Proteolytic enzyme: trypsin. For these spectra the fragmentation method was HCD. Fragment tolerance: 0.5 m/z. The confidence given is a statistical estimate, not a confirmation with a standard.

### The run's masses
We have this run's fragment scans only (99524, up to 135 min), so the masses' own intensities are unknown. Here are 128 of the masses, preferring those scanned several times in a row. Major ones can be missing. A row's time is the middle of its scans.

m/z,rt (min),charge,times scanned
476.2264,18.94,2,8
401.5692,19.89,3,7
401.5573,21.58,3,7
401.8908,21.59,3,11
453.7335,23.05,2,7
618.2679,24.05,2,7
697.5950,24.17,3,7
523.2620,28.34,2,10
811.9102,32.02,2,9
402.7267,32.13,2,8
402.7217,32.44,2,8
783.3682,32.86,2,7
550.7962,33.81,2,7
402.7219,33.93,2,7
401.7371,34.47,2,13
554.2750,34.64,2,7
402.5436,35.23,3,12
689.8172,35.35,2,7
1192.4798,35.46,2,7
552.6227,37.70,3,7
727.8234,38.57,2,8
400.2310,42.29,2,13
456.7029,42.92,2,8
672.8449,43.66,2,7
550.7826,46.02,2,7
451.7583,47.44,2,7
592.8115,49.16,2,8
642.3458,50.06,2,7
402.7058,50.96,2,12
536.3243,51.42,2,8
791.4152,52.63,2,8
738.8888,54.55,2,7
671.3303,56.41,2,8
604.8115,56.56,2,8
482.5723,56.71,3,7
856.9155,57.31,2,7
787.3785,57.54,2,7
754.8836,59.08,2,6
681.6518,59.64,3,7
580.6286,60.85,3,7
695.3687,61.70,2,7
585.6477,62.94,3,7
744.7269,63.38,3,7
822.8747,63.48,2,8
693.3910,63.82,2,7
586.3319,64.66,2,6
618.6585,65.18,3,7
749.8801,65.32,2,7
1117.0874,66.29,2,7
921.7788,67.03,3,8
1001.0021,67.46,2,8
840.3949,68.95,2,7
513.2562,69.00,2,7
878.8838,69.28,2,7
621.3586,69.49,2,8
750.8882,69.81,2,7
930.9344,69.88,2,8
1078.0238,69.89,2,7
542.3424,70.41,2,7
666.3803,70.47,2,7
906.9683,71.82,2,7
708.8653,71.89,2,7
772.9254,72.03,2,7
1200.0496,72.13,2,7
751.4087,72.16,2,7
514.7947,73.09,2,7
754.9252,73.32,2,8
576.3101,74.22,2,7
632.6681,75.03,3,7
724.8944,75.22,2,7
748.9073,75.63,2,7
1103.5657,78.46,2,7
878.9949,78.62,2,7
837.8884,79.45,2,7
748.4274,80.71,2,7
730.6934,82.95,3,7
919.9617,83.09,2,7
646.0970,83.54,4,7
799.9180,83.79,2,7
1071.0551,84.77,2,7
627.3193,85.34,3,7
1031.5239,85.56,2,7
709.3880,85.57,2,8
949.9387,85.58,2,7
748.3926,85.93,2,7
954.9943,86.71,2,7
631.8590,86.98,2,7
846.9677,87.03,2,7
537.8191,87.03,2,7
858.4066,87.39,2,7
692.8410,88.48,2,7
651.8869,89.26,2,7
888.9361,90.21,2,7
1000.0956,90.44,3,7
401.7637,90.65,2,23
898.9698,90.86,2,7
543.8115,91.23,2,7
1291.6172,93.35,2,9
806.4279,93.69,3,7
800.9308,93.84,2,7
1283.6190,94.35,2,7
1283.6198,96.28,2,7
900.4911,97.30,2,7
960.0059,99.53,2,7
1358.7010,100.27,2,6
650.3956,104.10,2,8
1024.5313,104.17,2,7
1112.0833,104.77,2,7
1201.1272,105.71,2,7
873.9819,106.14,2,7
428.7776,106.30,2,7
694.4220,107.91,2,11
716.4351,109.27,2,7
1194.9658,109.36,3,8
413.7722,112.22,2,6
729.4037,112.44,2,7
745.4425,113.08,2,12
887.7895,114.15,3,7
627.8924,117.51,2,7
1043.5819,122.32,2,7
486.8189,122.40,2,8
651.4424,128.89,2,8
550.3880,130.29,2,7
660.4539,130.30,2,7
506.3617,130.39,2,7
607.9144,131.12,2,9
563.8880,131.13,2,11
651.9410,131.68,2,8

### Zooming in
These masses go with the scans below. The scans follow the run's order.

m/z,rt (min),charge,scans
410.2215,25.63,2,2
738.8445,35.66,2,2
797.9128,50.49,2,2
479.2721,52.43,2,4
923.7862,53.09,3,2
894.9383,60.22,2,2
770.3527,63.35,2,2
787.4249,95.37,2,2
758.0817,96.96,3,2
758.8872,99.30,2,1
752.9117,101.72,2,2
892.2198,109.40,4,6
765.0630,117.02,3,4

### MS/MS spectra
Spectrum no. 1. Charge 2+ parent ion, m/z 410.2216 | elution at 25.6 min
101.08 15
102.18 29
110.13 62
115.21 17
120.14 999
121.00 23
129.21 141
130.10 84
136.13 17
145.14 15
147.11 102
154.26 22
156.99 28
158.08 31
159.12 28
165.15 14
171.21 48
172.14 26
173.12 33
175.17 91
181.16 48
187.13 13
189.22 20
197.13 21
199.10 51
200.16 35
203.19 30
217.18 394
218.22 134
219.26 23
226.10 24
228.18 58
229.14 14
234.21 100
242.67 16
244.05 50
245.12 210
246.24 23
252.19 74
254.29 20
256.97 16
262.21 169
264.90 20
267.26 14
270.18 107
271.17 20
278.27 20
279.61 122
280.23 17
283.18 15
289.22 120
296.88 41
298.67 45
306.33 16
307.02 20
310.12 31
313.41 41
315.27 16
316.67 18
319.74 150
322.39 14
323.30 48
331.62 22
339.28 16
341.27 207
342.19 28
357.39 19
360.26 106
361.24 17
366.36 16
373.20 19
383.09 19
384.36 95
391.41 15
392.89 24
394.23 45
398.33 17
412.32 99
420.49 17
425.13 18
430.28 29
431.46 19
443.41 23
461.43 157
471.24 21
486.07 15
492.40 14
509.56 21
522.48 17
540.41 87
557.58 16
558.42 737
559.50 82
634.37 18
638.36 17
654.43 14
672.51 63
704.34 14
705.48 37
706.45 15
Peptide matches:
- FNPTAAAK, probability 0.99
Identified fragments: 147.11 (y(1)), 218.22 (y(2)), 289.22 (y(3)), 360.26 (y(4)), 461.43 (y(5)), 558.42 (y(6)), 672.51 (y(7)), 262.21 (b(2)), 129.21 (y(1)-H2O), 540.41 (y(6)-H2O), 245.12 (b(2)-NH3), 341.27 (b(3)-H2O), 234.21 (a(2)), 361.24 (y(4) iso1), 559.50 (y(6) iso1)

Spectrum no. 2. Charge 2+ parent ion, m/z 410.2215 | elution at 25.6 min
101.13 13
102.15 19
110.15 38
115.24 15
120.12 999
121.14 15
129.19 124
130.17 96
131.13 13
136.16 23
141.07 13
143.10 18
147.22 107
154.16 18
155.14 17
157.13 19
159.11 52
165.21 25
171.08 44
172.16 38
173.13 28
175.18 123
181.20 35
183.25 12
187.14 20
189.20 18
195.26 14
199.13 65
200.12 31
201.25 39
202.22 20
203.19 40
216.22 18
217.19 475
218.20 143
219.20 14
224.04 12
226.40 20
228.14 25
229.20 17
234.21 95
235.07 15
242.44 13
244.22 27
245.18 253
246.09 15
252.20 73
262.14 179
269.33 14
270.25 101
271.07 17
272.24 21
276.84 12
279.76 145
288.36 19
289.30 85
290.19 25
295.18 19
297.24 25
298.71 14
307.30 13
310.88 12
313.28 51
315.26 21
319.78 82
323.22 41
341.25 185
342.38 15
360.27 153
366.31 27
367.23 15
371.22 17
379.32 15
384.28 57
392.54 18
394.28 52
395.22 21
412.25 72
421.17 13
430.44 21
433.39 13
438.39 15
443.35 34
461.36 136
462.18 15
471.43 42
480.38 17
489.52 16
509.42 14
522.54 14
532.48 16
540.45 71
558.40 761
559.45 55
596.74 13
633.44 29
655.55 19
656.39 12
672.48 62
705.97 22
Same precursor as scan 1 and at about the same time. Recurring here: scan 1's b(2), y(1), y(2), y(3), y(4), y(5), y(6) and y(7).
Peptide matches:
- FNPTAAAK, probability 0.99
Identified fragments: 147.22 (y(1)), 218.20 (y(2)), 289.30 (y(3)), 360.27 (y(4)), 461.36 (y(5)), 558.40 (y(6)), 279.76 (y(6)^2+), 672.48 (y(7)), 262.14 (b(2)), 129.19 (y(1)-H2O), 201.25 (y(2)-NH3), 272.24 (y(3)-NH3), 540.45 (y(6)-H2O), 244.22 (b(2)-H2O), 245.18 (b(2)-NH3), 341.25 (b(3)-H2O), 234.21 (a(2)), 462.18 (y(5) iso1), 559.45 (y(6) iso1)

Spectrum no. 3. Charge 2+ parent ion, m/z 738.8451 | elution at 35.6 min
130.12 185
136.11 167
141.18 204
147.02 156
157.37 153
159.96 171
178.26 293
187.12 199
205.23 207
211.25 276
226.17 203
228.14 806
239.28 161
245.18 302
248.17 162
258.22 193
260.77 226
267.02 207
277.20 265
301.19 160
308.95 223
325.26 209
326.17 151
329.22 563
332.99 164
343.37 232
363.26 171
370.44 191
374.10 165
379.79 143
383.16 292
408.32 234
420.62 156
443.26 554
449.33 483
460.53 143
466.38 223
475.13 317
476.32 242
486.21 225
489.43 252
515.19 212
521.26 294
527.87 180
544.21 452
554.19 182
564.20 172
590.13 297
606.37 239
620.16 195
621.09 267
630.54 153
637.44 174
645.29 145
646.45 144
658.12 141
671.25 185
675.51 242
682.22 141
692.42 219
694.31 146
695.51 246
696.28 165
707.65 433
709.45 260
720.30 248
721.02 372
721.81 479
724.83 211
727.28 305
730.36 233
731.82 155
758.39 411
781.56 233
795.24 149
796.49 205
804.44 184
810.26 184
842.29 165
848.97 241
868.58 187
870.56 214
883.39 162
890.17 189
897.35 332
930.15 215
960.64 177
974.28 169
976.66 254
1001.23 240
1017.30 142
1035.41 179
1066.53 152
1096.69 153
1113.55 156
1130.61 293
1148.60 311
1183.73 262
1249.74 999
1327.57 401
Peptide matches:
- VQTGDGINN[Deamidated]DVDTK, probability 0.85
- VQTGDGIN[Deamidated]NDVDTK, probability 0.10
Identified fragments for the leading candidate: 147.02 (y(1)), 248.17 (y(2)), 363.26 (y(3)), 692.42 (y(6)), 976.66 (y(9)), 1148.60 (y(11)), 1249.74 (y(12)), 228.14 (b(2)), 329.22 (b(3)), 671.25 (b(7)), 130.12 (y(1)-NH3), 211.25 (b(2)-NH3), 883.39 (b(9)-NH3), 301.19 (a(3))

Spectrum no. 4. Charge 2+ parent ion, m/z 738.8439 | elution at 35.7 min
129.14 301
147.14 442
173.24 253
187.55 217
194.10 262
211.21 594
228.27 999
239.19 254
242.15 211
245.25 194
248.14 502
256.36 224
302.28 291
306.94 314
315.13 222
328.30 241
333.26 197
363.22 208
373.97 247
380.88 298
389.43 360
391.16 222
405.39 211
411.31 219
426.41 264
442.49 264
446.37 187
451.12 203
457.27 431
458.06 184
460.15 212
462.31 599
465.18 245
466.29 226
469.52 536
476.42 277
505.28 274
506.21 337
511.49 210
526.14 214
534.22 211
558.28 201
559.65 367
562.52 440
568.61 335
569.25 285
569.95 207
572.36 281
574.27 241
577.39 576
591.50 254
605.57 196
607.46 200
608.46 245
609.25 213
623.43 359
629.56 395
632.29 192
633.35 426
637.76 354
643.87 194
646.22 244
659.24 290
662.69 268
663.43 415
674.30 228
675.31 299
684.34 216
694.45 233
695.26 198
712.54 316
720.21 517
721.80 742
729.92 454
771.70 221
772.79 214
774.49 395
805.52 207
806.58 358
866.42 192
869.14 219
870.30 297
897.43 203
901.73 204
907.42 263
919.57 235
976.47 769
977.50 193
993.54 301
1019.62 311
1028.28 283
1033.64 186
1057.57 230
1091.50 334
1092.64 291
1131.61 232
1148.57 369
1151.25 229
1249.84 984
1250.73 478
Same precursor as scan 3 and at about the same time. Recurring here: scan 3's b(2), y(1), y(2), y(3), y(9), y(11) and y(12).
Peptide matches:
- VQTGDGINN[Deamidated]DVDTK, probability 0.80
- VQTGDGIN[Deamidated]NDVDTK, probability 0.15
Identified fragments for the leading candidate: 147.14 (y(1)), 248.14 (y(2)), 363.22 (y(3)), 462.31 (y(4)), 577.39 (y(5)), 806.58 (y(7)), 919.57 (y(8)), 976.47 (y(9)), 1091.50 (y(10)), 1148.57 (y(11)), 1249.84 (y(12)), 228.27 (b(2)), 558.28 (b(6)), 129.14 (y(1)-H2O), 675.31 (y(6)-NH3), 211.21 (b(2)-NH3), 729.92 (precursor-H2O^2+), 977.50 (y(9) iso1), 1092.64 (y(10) iso1), 1250.73 (y(12) iso1)

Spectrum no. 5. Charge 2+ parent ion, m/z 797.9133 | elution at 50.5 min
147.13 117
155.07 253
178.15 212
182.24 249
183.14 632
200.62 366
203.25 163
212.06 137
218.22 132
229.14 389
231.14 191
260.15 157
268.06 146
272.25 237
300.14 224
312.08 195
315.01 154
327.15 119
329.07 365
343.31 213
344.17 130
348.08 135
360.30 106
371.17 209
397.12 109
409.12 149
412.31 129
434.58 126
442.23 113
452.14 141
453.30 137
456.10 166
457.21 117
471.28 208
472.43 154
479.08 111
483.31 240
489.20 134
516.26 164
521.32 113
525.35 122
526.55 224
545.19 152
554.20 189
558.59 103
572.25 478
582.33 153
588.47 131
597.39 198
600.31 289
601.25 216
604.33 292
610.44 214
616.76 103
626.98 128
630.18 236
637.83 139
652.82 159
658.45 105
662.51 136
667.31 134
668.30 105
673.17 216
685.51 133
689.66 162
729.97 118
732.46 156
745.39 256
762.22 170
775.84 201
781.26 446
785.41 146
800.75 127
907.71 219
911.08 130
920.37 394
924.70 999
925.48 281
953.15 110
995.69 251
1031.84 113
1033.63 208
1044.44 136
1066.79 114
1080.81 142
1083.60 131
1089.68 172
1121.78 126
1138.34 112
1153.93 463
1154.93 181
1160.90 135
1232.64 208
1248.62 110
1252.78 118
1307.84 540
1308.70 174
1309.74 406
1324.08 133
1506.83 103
Peptide matches:
- AEAAVSAAPNNPDVLR, probability 0.99
Identified fragments: 924.70 (y(8)), 995.69 (y(9)), 1066.79 (y(10)), 1153.93 (y(11)), 1252.78 (y(12)), 626.98 (y(12)^2+), 662.51 (y(13)^2+), 272.25 (b(3)), 343.31 (b(4)), 442.23 (b(5)), 600.31 (b(7)), 1307.84 (b(14)), 183.14 (b(2)-H2O), 582.33 (b(7)-H2O or y(5)-NH3), 1154.93 (y(11) iso1), 1308.70 (b(14) iso1)

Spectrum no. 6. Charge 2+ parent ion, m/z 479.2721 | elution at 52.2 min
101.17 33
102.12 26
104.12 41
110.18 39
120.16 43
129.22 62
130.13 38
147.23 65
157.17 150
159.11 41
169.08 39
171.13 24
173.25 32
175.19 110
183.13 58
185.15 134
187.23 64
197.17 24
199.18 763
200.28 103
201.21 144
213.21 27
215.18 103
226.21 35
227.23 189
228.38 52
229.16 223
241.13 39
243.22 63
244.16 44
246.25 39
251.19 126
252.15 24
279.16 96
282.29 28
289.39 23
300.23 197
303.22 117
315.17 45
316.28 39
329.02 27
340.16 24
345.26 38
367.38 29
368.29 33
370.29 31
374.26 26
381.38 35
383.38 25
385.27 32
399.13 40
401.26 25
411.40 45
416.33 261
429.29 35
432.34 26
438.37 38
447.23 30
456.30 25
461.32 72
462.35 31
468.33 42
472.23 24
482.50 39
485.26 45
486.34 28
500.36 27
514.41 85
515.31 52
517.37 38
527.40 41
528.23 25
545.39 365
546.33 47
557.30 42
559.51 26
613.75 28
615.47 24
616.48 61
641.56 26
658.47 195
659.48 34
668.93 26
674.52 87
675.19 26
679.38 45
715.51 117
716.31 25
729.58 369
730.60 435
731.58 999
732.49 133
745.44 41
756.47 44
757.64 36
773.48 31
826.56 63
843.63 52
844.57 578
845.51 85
Peptide matches:
- IDALEAAVR, probability 0.99
Identified fragments: 175.19 (y(1)), 345.26 (y(3)), 416.33 (y(4)), 545.39 (y(5)), 658.47 (y(6)), 729.58 (y(7)), 844.57 (y(8)), 229.16 (b(2)), 300.23 (b(3)), 157.17 (y(1)-H2O), 527.40 (y(5)-H2O), 826.56 (y(8)-H2O), 282.29 (b(3)-H2O), 201.21 (a(2)), 546.33 (y(5) iso1), 659.48 (y(6) iso1), 845.51 (y(8) iso1)

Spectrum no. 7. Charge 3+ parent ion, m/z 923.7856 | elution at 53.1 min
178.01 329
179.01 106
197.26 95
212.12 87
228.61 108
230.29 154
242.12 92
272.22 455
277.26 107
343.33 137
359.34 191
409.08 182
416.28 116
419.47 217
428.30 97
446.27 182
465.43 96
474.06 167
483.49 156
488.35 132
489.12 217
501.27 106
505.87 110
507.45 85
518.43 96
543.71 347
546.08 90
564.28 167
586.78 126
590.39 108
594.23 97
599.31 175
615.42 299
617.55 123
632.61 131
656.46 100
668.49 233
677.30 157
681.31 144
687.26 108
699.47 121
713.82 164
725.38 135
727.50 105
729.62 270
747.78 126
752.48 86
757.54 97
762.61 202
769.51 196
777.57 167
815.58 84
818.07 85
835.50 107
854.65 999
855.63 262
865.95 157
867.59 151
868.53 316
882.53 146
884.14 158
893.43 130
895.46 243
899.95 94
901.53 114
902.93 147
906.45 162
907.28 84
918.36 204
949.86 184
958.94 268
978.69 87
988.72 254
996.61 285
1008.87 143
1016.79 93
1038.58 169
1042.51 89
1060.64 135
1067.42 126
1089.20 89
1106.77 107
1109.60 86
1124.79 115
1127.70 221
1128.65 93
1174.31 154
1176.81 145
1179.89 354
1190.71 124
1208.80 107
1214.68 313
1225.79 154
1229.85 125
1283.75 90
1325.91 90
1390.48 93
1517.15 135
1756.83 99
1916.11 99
Peptide matches:
- TERPATAPATQESSQSSDAPAAPVFPR, probability 0.99
Identified fragments: 272.22 (y(2)), 518.43 (y(4)), 615.42 (y(5)), 757.54 (y(7)), 854.65 (y(8)), 1127.70 (y(11)), 1214.68 (y(12)), 656.46 (b(6)), 727.50 (b(7)), 895.46 (b(9)), 996.61 (b(10)), 1124.79 (b(11)), 1042.51 (b(21)^2+), 668.49 (y(6)-H2O), 1109.60 (y(11)-H2O), 769.51 (b(15)-H2O^2+), 359.34 (a(3)), 699.47 (a(7)), 867.59 (a(9)), 855.63 (y(8) iso1), 1128.65 (y(11) iso1)

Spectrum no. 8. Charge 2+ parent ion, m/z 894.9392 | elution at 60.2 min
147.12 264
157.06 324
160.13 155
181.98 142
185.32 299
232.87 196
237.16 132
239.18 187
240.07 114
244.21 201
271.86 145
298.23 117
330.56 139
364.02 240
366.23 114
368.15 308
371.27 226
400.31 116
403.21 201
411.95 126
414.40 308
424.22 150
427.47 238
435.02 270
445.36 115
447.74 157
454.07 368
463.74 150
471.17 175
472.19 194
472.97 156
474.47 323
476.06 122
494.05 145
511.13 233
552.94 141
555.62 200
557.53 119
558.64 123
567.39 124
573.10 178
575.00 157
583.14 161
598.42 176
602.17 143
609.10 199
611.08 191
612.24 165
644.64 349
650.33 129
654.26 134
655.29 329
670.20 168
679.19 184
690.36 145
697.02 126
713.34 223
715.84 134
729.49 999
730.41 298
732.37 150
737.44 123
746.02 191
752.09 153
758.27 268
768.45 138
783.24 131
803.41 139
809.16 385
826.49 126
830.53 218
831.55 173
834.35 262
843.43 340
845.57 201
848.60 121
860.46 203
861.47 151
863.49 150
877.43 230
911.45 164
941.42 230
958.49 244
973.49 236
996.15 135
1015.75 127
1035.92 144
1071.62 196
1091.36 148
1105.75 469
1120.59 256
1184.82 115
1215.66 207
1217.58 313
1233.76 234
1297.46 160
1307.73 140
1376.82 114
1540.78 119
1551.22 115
Peptide matches:
- ALLEQQFDNPSAGQNR isolated at M+1, probability 0.99
Identified fragments: 474.47 (y(4)), 729.49 (y(7)), 843.43 (y(8)), 958.49 (y(9)), 1105.75 (y(10)), 1233.76 (y(11)), 746.02 (y(13)^2+), 185.32 (b(2)), 298.23 (b(3)), 427.47 (b(4)), 555.62 (b(5)), 830.53 (b(7)), 157.06 (a(2) or y(1)-H2O), 730.41 (y(7) iso1)

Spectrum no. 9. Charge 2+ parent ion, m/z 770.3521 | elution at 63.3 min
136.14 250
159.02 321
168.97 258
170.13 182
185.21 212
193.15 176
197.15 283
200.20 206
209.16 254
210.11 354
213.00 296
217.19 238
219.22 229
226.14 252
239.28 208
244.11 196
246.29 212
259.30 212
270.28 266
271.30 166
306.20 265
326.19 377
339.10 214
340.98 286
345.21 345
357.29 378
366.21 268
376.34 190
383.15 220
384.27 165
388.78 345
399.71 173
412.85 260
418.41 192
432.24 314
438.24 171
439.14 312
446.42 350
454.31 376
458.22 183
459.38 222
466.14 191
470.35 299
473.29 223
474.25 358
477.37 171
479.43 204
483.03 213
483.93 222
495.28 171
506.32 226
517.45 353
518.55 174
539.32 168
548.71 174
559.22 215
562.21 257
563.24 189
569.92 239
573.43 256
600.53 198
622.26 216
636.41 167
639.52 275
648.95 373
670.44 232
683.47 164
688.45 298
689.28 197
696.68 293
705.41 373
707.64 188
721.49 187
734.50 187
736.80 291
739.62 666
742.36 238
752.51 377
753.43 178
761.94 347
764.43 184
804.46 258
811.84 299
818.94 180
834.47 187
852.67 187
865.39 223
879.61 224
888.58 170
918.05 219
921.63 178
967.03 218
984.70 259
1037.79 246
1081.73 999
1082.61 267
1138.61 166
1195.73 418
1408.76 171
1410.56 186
Peptide matches:
- WGTGGPGYQFANER, probability 0.99
Identified fragments: 418.41 (y(3)), 636.41 (y(5)), 764.43 (y(6)), 984.70 (y(8)), 1081.73 (y(9)), 1138.61 (y(10)), 569.92 (y(10)^2+), 1195.73 (y(11)), 648.95 (y(12)^2+), 244.11 (b(2)), 345.21 (b(3)), 459.38 (b(5)), 226.14 (b(2)-H2O), 136.14 (Imm-Y), 1082.61 (y(9) iso1)

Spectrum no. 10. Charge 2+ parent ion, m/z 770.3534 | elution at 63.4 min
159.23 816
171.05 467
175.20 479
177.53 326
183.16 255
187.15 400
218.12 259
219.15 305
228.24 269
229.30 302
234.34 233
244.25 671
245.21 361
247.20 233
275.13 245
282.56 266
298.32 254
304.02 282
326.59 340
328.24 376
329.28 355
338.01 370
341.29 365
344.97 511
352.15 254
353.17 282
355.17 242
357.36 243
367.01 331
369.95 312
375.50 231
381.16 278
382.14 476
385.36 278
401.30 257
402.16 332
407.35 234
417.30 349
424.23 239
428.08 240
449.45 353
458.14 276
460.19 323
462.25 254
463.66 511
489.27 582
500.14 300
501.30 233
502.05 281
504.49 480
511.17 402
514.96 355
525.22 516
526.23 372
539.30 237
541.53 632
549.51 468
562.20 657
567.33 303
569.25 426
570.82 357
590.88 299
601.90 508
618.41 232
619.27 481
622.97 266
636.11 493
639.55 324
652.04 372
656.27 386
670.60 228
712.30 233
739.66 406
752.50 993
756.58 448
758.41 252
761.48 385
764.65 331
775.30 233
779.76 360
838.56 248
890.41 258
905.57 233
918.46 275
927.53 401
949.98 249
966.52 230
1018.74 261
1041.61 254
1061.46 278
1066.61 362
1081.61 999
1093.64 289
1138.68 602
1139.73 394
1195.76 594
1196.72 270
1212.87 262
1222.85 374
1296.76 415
The same precursor as scan 9 and at about the same time. Recurring here: that scan's b(2), y(6), y(9), y(10) and y(11).
Peptide matches:
- WGTGGPGYQFANER, probability 0.99
Identified fragments: 175.20 (y(1)), 304.02 (y(2)), 489.27 (y(4)), 764.65 (y(6)), 927.53 (y(7)), 1081.61 (y(9)), 541.53 (y(9)^2+), 1138.68 (y(10)), 1195.76 (y(11)), 1296.76 (y(12)), 244.25 (b(2)), 402.16 (b(4)), 401.30 (y(3)-NH3), 618.41 (y(5)-H2O), 966.52 (y(8)-H2O), 758.41 (b(8)-H2O), 761.48 (precursor-H2O^2+), 1139.73 (y(10) iso1), 1196.72 (y(11) iso1)

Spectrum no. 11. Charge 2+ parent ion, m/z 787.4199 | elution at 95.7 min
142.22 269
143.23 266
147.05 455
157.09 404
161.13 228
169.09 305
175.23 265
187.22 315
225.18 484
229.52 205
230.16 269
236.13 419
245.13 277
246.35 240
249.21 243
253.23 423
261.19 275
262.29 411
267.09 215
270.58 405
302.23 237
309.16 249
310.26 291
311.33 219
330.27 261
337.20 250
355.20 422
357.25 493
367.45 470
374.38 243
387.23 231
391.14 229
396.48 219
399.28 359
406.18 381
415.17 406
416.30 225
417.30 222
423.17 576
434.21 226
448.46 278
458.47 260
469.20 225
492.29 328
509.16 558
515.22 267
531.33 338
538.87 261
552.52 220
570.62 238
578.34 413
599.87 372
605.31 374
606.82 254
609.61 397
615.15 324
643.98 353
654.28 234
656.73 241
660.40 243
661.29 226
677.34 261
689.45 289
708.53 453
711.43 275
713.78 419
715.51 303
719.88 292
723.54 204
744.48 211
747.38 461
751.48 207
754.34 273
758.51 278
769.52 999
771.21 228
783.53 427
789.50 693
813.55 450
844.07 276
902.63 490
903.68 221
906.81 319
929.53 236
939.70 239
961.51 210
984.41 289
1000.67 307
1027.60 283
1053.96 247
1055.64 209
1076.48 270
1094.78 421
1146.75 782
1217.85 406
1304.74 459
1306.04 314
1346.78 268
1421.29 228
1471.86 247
Peptide matches:
- VGLSADELELLATDK, probability 0.99
Identified fragments: 147.05 (y(1)), 262.29 (y(2)), 434.21 (y(4)), 660.40 (y(6)), 789.50 (y(7)), 902.63 (y(8)), 1146.75 (y(10)), 1217.85 (y(11)), 609.61 (y(11)^2+), 1304.74 (y(12)), 157.09 (b(2)), 357.25 (b(4)), 1027.60 (b(10)), 245.13 (y(2)-NH3), 654.28 (b(7)-H2O), 903.68 (y(8) iso1)

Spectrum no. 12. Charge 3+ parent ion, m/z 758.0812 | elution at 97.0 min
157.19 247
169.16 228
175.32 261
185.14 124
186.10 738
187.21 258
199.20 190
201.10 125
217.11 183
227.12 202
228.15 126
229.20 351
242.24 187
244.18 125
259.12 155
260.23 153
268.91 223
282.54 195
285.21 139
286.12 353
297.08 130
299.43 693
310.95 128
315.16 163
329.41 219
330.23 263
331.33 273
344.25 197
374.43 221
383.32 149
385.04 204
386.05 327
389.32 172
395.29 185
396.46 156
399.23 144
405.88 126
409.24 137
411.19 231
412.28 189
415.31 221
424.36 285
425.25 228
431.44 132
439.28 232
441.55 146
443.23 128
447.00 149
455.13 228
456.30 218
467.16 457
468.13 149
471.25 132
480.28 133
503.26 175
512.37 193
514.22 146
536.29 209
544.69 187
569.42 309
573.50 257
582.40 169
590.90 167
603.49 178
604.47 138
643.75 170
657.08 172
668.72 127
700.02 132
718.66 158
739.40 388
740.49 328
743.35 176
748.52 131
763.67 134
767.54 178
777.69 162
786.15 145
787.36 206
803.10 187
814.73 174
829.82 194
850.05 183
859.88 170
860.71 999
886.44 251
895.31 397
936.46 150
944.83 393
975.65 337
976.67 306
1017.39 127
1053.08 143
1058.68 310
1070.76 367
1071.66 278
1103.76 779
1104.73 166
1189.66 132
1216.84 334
Peptide matches:
- GVEVVAINDLTDNHTLAHLLK, probability 0.98
Identified fragments: 803.10 (y(14)^2+), 895.31 (y(16)^2+), 944.83 (y(17)^2+), 1058.68 (y(19)^2+), 157.19 (b(2)), 286.12 (b(3)), 242.24 (y(2)-H2O), 739.40 (b(14)^2+ or y(20)^3+)

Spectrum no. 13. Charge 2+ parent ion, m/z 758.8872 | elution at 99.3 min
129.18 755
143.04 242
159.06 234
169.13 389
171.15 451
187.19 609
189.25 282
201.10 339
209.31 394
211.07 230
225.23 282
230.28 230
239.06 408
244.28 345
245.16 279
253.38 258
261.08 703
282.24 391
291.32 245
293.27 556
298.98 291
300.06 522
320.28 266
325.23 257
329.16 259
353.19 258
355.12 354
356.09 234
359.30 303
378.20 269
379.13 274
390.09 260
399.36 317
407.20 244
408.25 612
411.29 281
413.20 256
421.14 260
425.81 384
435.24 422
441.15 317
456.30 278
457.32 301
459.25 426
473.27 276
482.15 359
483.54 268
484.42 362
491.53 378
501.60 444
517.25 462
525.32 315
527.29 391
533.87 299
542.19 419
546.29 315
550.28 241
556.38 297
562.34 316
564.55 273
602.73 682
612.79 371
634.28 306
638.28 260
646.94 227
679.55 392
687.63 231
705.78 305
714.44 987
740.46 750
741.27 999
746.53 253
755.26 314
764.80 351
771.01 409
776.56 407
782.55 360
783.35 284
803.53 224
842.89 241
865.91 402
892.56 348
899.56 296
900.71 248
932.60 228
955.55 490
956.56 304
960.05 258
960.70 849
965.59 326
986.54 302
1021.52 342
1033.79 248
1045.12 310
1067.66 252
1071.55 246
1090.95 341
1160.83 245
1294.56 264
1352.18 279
Peptide matches:
- VAEYVGLETFFNK, probability 0.90
Identified fragments: 261.08 (y(2)), 408.25 (y(3)), 955.55 (y(8)), 171.15 (b(2)), 300.06 (b(3)), 562.34 (b(5)), 638.28 (y(5)-H2O), 714.44 (b(7)-H2O), 143.04 (a(2)), 956.56 (y(8) iso1)

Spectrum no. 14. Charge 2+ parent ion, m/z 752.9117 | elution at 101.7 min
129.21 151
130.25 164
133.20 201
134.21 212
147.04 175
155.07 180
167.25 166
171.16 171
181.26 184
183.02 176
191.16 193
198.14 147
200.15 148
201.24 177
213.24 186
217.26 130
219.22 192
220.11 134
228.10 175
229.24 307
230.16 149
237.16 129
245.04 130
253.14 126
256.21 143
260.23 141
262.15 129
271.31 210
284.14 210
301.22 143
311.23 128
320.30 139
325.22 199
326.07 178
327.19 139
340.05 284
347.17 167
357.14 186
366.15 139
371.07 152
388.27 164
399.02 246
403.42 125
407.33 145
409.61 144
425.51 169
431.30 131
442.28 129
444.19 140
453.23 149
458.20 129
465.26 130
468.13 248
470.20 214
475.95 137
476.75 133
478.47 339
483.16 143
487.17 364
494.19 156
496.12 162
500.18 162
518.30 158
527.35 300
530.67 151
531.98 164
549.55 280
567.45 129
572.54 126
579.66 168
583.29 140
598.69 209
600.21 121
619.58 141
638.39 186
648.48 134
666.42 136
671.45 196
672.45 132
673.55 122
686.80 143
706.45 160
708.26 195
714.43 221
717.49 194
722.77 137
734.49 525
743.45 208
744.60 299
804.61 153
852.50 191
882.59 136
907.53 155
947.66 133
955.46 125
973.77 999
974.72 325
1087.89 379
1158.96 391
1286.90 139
Peptide matches:
- FAQANPDLVAAFLK, probability 0.99
Identified fragments: 260.23 (y(2)), 407.33 (y(3)), 478.47 (y(4)), 549.55 (y(5)), 648.48 (y(6)), 973.77 (y(9)), 1087.89 (y(10)), 1158.96 (y(11)), 1286.90 (y(12)), 219.22 (b(2)), 129.21 (y(1)-H2O), 130.25 (y(1)-NH3), 201.24 (b(2)-H2O), 974.72 (y(9) iso1)

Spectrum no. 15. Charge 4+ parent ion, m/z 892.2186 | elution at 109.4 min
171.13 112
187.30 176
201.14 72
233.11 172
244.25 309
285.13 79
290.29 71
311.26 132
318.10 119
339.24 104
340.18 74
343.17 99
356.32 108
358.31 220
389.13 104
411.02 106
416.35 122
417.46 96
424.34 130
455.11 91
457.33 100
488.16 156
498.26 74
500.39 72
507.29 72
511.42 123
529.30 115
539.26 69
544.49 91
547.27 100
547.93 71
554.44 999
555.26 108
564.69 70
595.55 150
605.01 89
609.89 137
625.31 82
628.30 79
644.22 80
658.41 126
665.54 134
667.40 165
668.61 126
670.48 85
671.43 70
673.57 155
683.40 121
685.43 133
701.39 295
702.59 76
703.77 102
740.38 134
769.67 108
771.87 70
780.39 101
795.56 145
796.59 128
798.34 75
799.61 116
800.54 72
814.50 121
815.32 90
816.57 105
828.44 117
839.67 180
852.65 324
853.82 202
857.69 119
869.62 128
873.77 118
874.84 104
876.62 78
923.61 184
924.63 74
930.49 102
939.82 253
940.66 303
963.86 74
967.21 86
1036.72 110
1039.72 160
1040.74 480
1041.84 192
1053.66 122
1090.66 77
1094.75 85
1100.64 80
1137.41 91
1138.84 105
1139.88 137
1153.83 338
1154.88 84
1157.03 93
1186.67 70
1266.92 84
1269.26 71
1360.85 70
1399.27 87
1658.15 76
Peptide matches:
- TIATENAPAAIGPYVQGVDLGNM[Oxidation]IITSGQIPVNPK, probability 0.90
Identified fragments: 244.25 (y(2)), 358.31 (y(3)), 457.33 (y(4)), 554.44 (y(5)), 667.40 (y(6)), 795.56 (y(7)), 852.65 (y(8)), 939.82 (y(9)), 1040.74 (y(10)), 1153.83 (y(11)), 1266.92 (y(12)), 701.39 (b(7)), 798.34 (b(8)), 869.62 (b(9)), 940.66 (b(10)), 1053.66 (b(11)), 498.26 (b(5)-H2O), 683.40 (b(7)-H2O), 780.39 (b(8)-H2O), 923.61 (b(10)-NH3), 1036.72 (b(11)-NH3), 187.30 (a(2)), 555.26 (y(5) iso1), 702.59 (b(7) iso1), 853.82 (y(8) iso1), 924.63 (b(10)-NH3 iso1), 1041.84 (y(10) iso1), 1154.88 (y(11) iso1)

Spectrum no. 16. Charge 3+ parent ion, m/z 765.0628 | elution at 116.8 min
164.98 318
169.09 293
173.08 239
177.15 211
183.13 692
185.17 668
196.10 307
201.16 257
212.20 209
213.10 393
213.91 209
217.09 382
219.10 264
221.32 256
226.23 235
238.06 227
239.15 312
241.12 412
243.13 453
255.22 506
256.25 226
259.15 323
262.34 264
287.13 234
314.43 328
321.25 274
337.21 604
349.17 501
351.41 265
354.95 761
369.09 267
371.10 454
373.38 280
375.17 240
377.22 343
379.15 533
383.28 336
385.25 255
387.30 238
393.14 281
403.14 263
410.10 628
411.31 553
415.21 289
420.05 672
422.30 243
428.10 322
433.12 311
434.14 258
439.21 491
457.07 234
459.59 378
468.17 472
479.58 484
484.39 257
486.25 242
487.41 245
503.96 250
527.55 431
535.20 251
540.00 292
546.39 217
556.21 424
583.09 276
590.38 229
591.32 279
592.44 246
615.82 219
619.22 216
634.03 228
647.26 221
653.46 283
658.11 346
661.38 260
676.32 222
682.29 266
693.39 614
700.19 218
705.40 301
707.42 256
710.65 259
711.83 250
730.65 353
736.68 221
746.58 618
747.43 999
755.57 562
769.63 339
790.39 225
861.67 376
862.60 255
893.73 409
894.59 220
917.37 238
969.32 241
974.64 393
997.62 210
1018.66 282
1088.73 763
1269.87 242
Peptide matches:
- IVTTPAYM[Oxidation]LAQNIAEAASGIDK, probability 0.99
Identified fragments: 262.34 (y(2)), 375.17 (y(3)), 590.38 (y(6)), 661.38 (y(7)), 790.39 (y(8)), 861.67 (y(9)), 974.64 (y(10)), 1088.73 (y(11)), 213.10 (b(2)), 314.43 (b(3)), 746.58 (b(7)), 893.73 (b(8)), 185.17 (a(2)), 415.21 (b(4) or y(4)-NH3), 862.60 (y(9) iso1), 894.59 (b(8) iso1)

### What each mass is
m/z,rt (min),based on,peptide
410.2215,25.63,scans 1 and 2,FNPTAAAK
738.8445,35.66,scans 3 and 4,VQTGDGINN[Deamidated]DVDTK (site uncertain)
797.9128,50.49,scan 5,AEAAVSAAPNNPDVLR
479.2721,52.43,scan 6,IDALEAAVR
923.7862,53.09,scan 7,TERPATAPATQESSQSSDAPAAPVFPR
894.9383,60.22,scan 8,ALLEQQFDNPSAGQNR isolated at M+1
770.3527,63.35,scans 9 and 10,WGTGGPGYQFANER
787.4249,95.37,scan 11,VGLSADELELLATDK
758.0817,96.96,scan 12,GVEVVAINDLTDNHTLAHLLK
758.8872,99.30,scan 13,VAEYVGLETFFNK
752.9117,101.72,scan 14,FAQANPDLVAAFLK
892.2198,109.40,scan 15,TIATENAPAAIGPYVQGVDLGNM[Oxidation]IITSGQIPVNPK
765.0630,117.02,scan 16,IVTTPAYM[Oxidation]LAQNIAEAASGIDK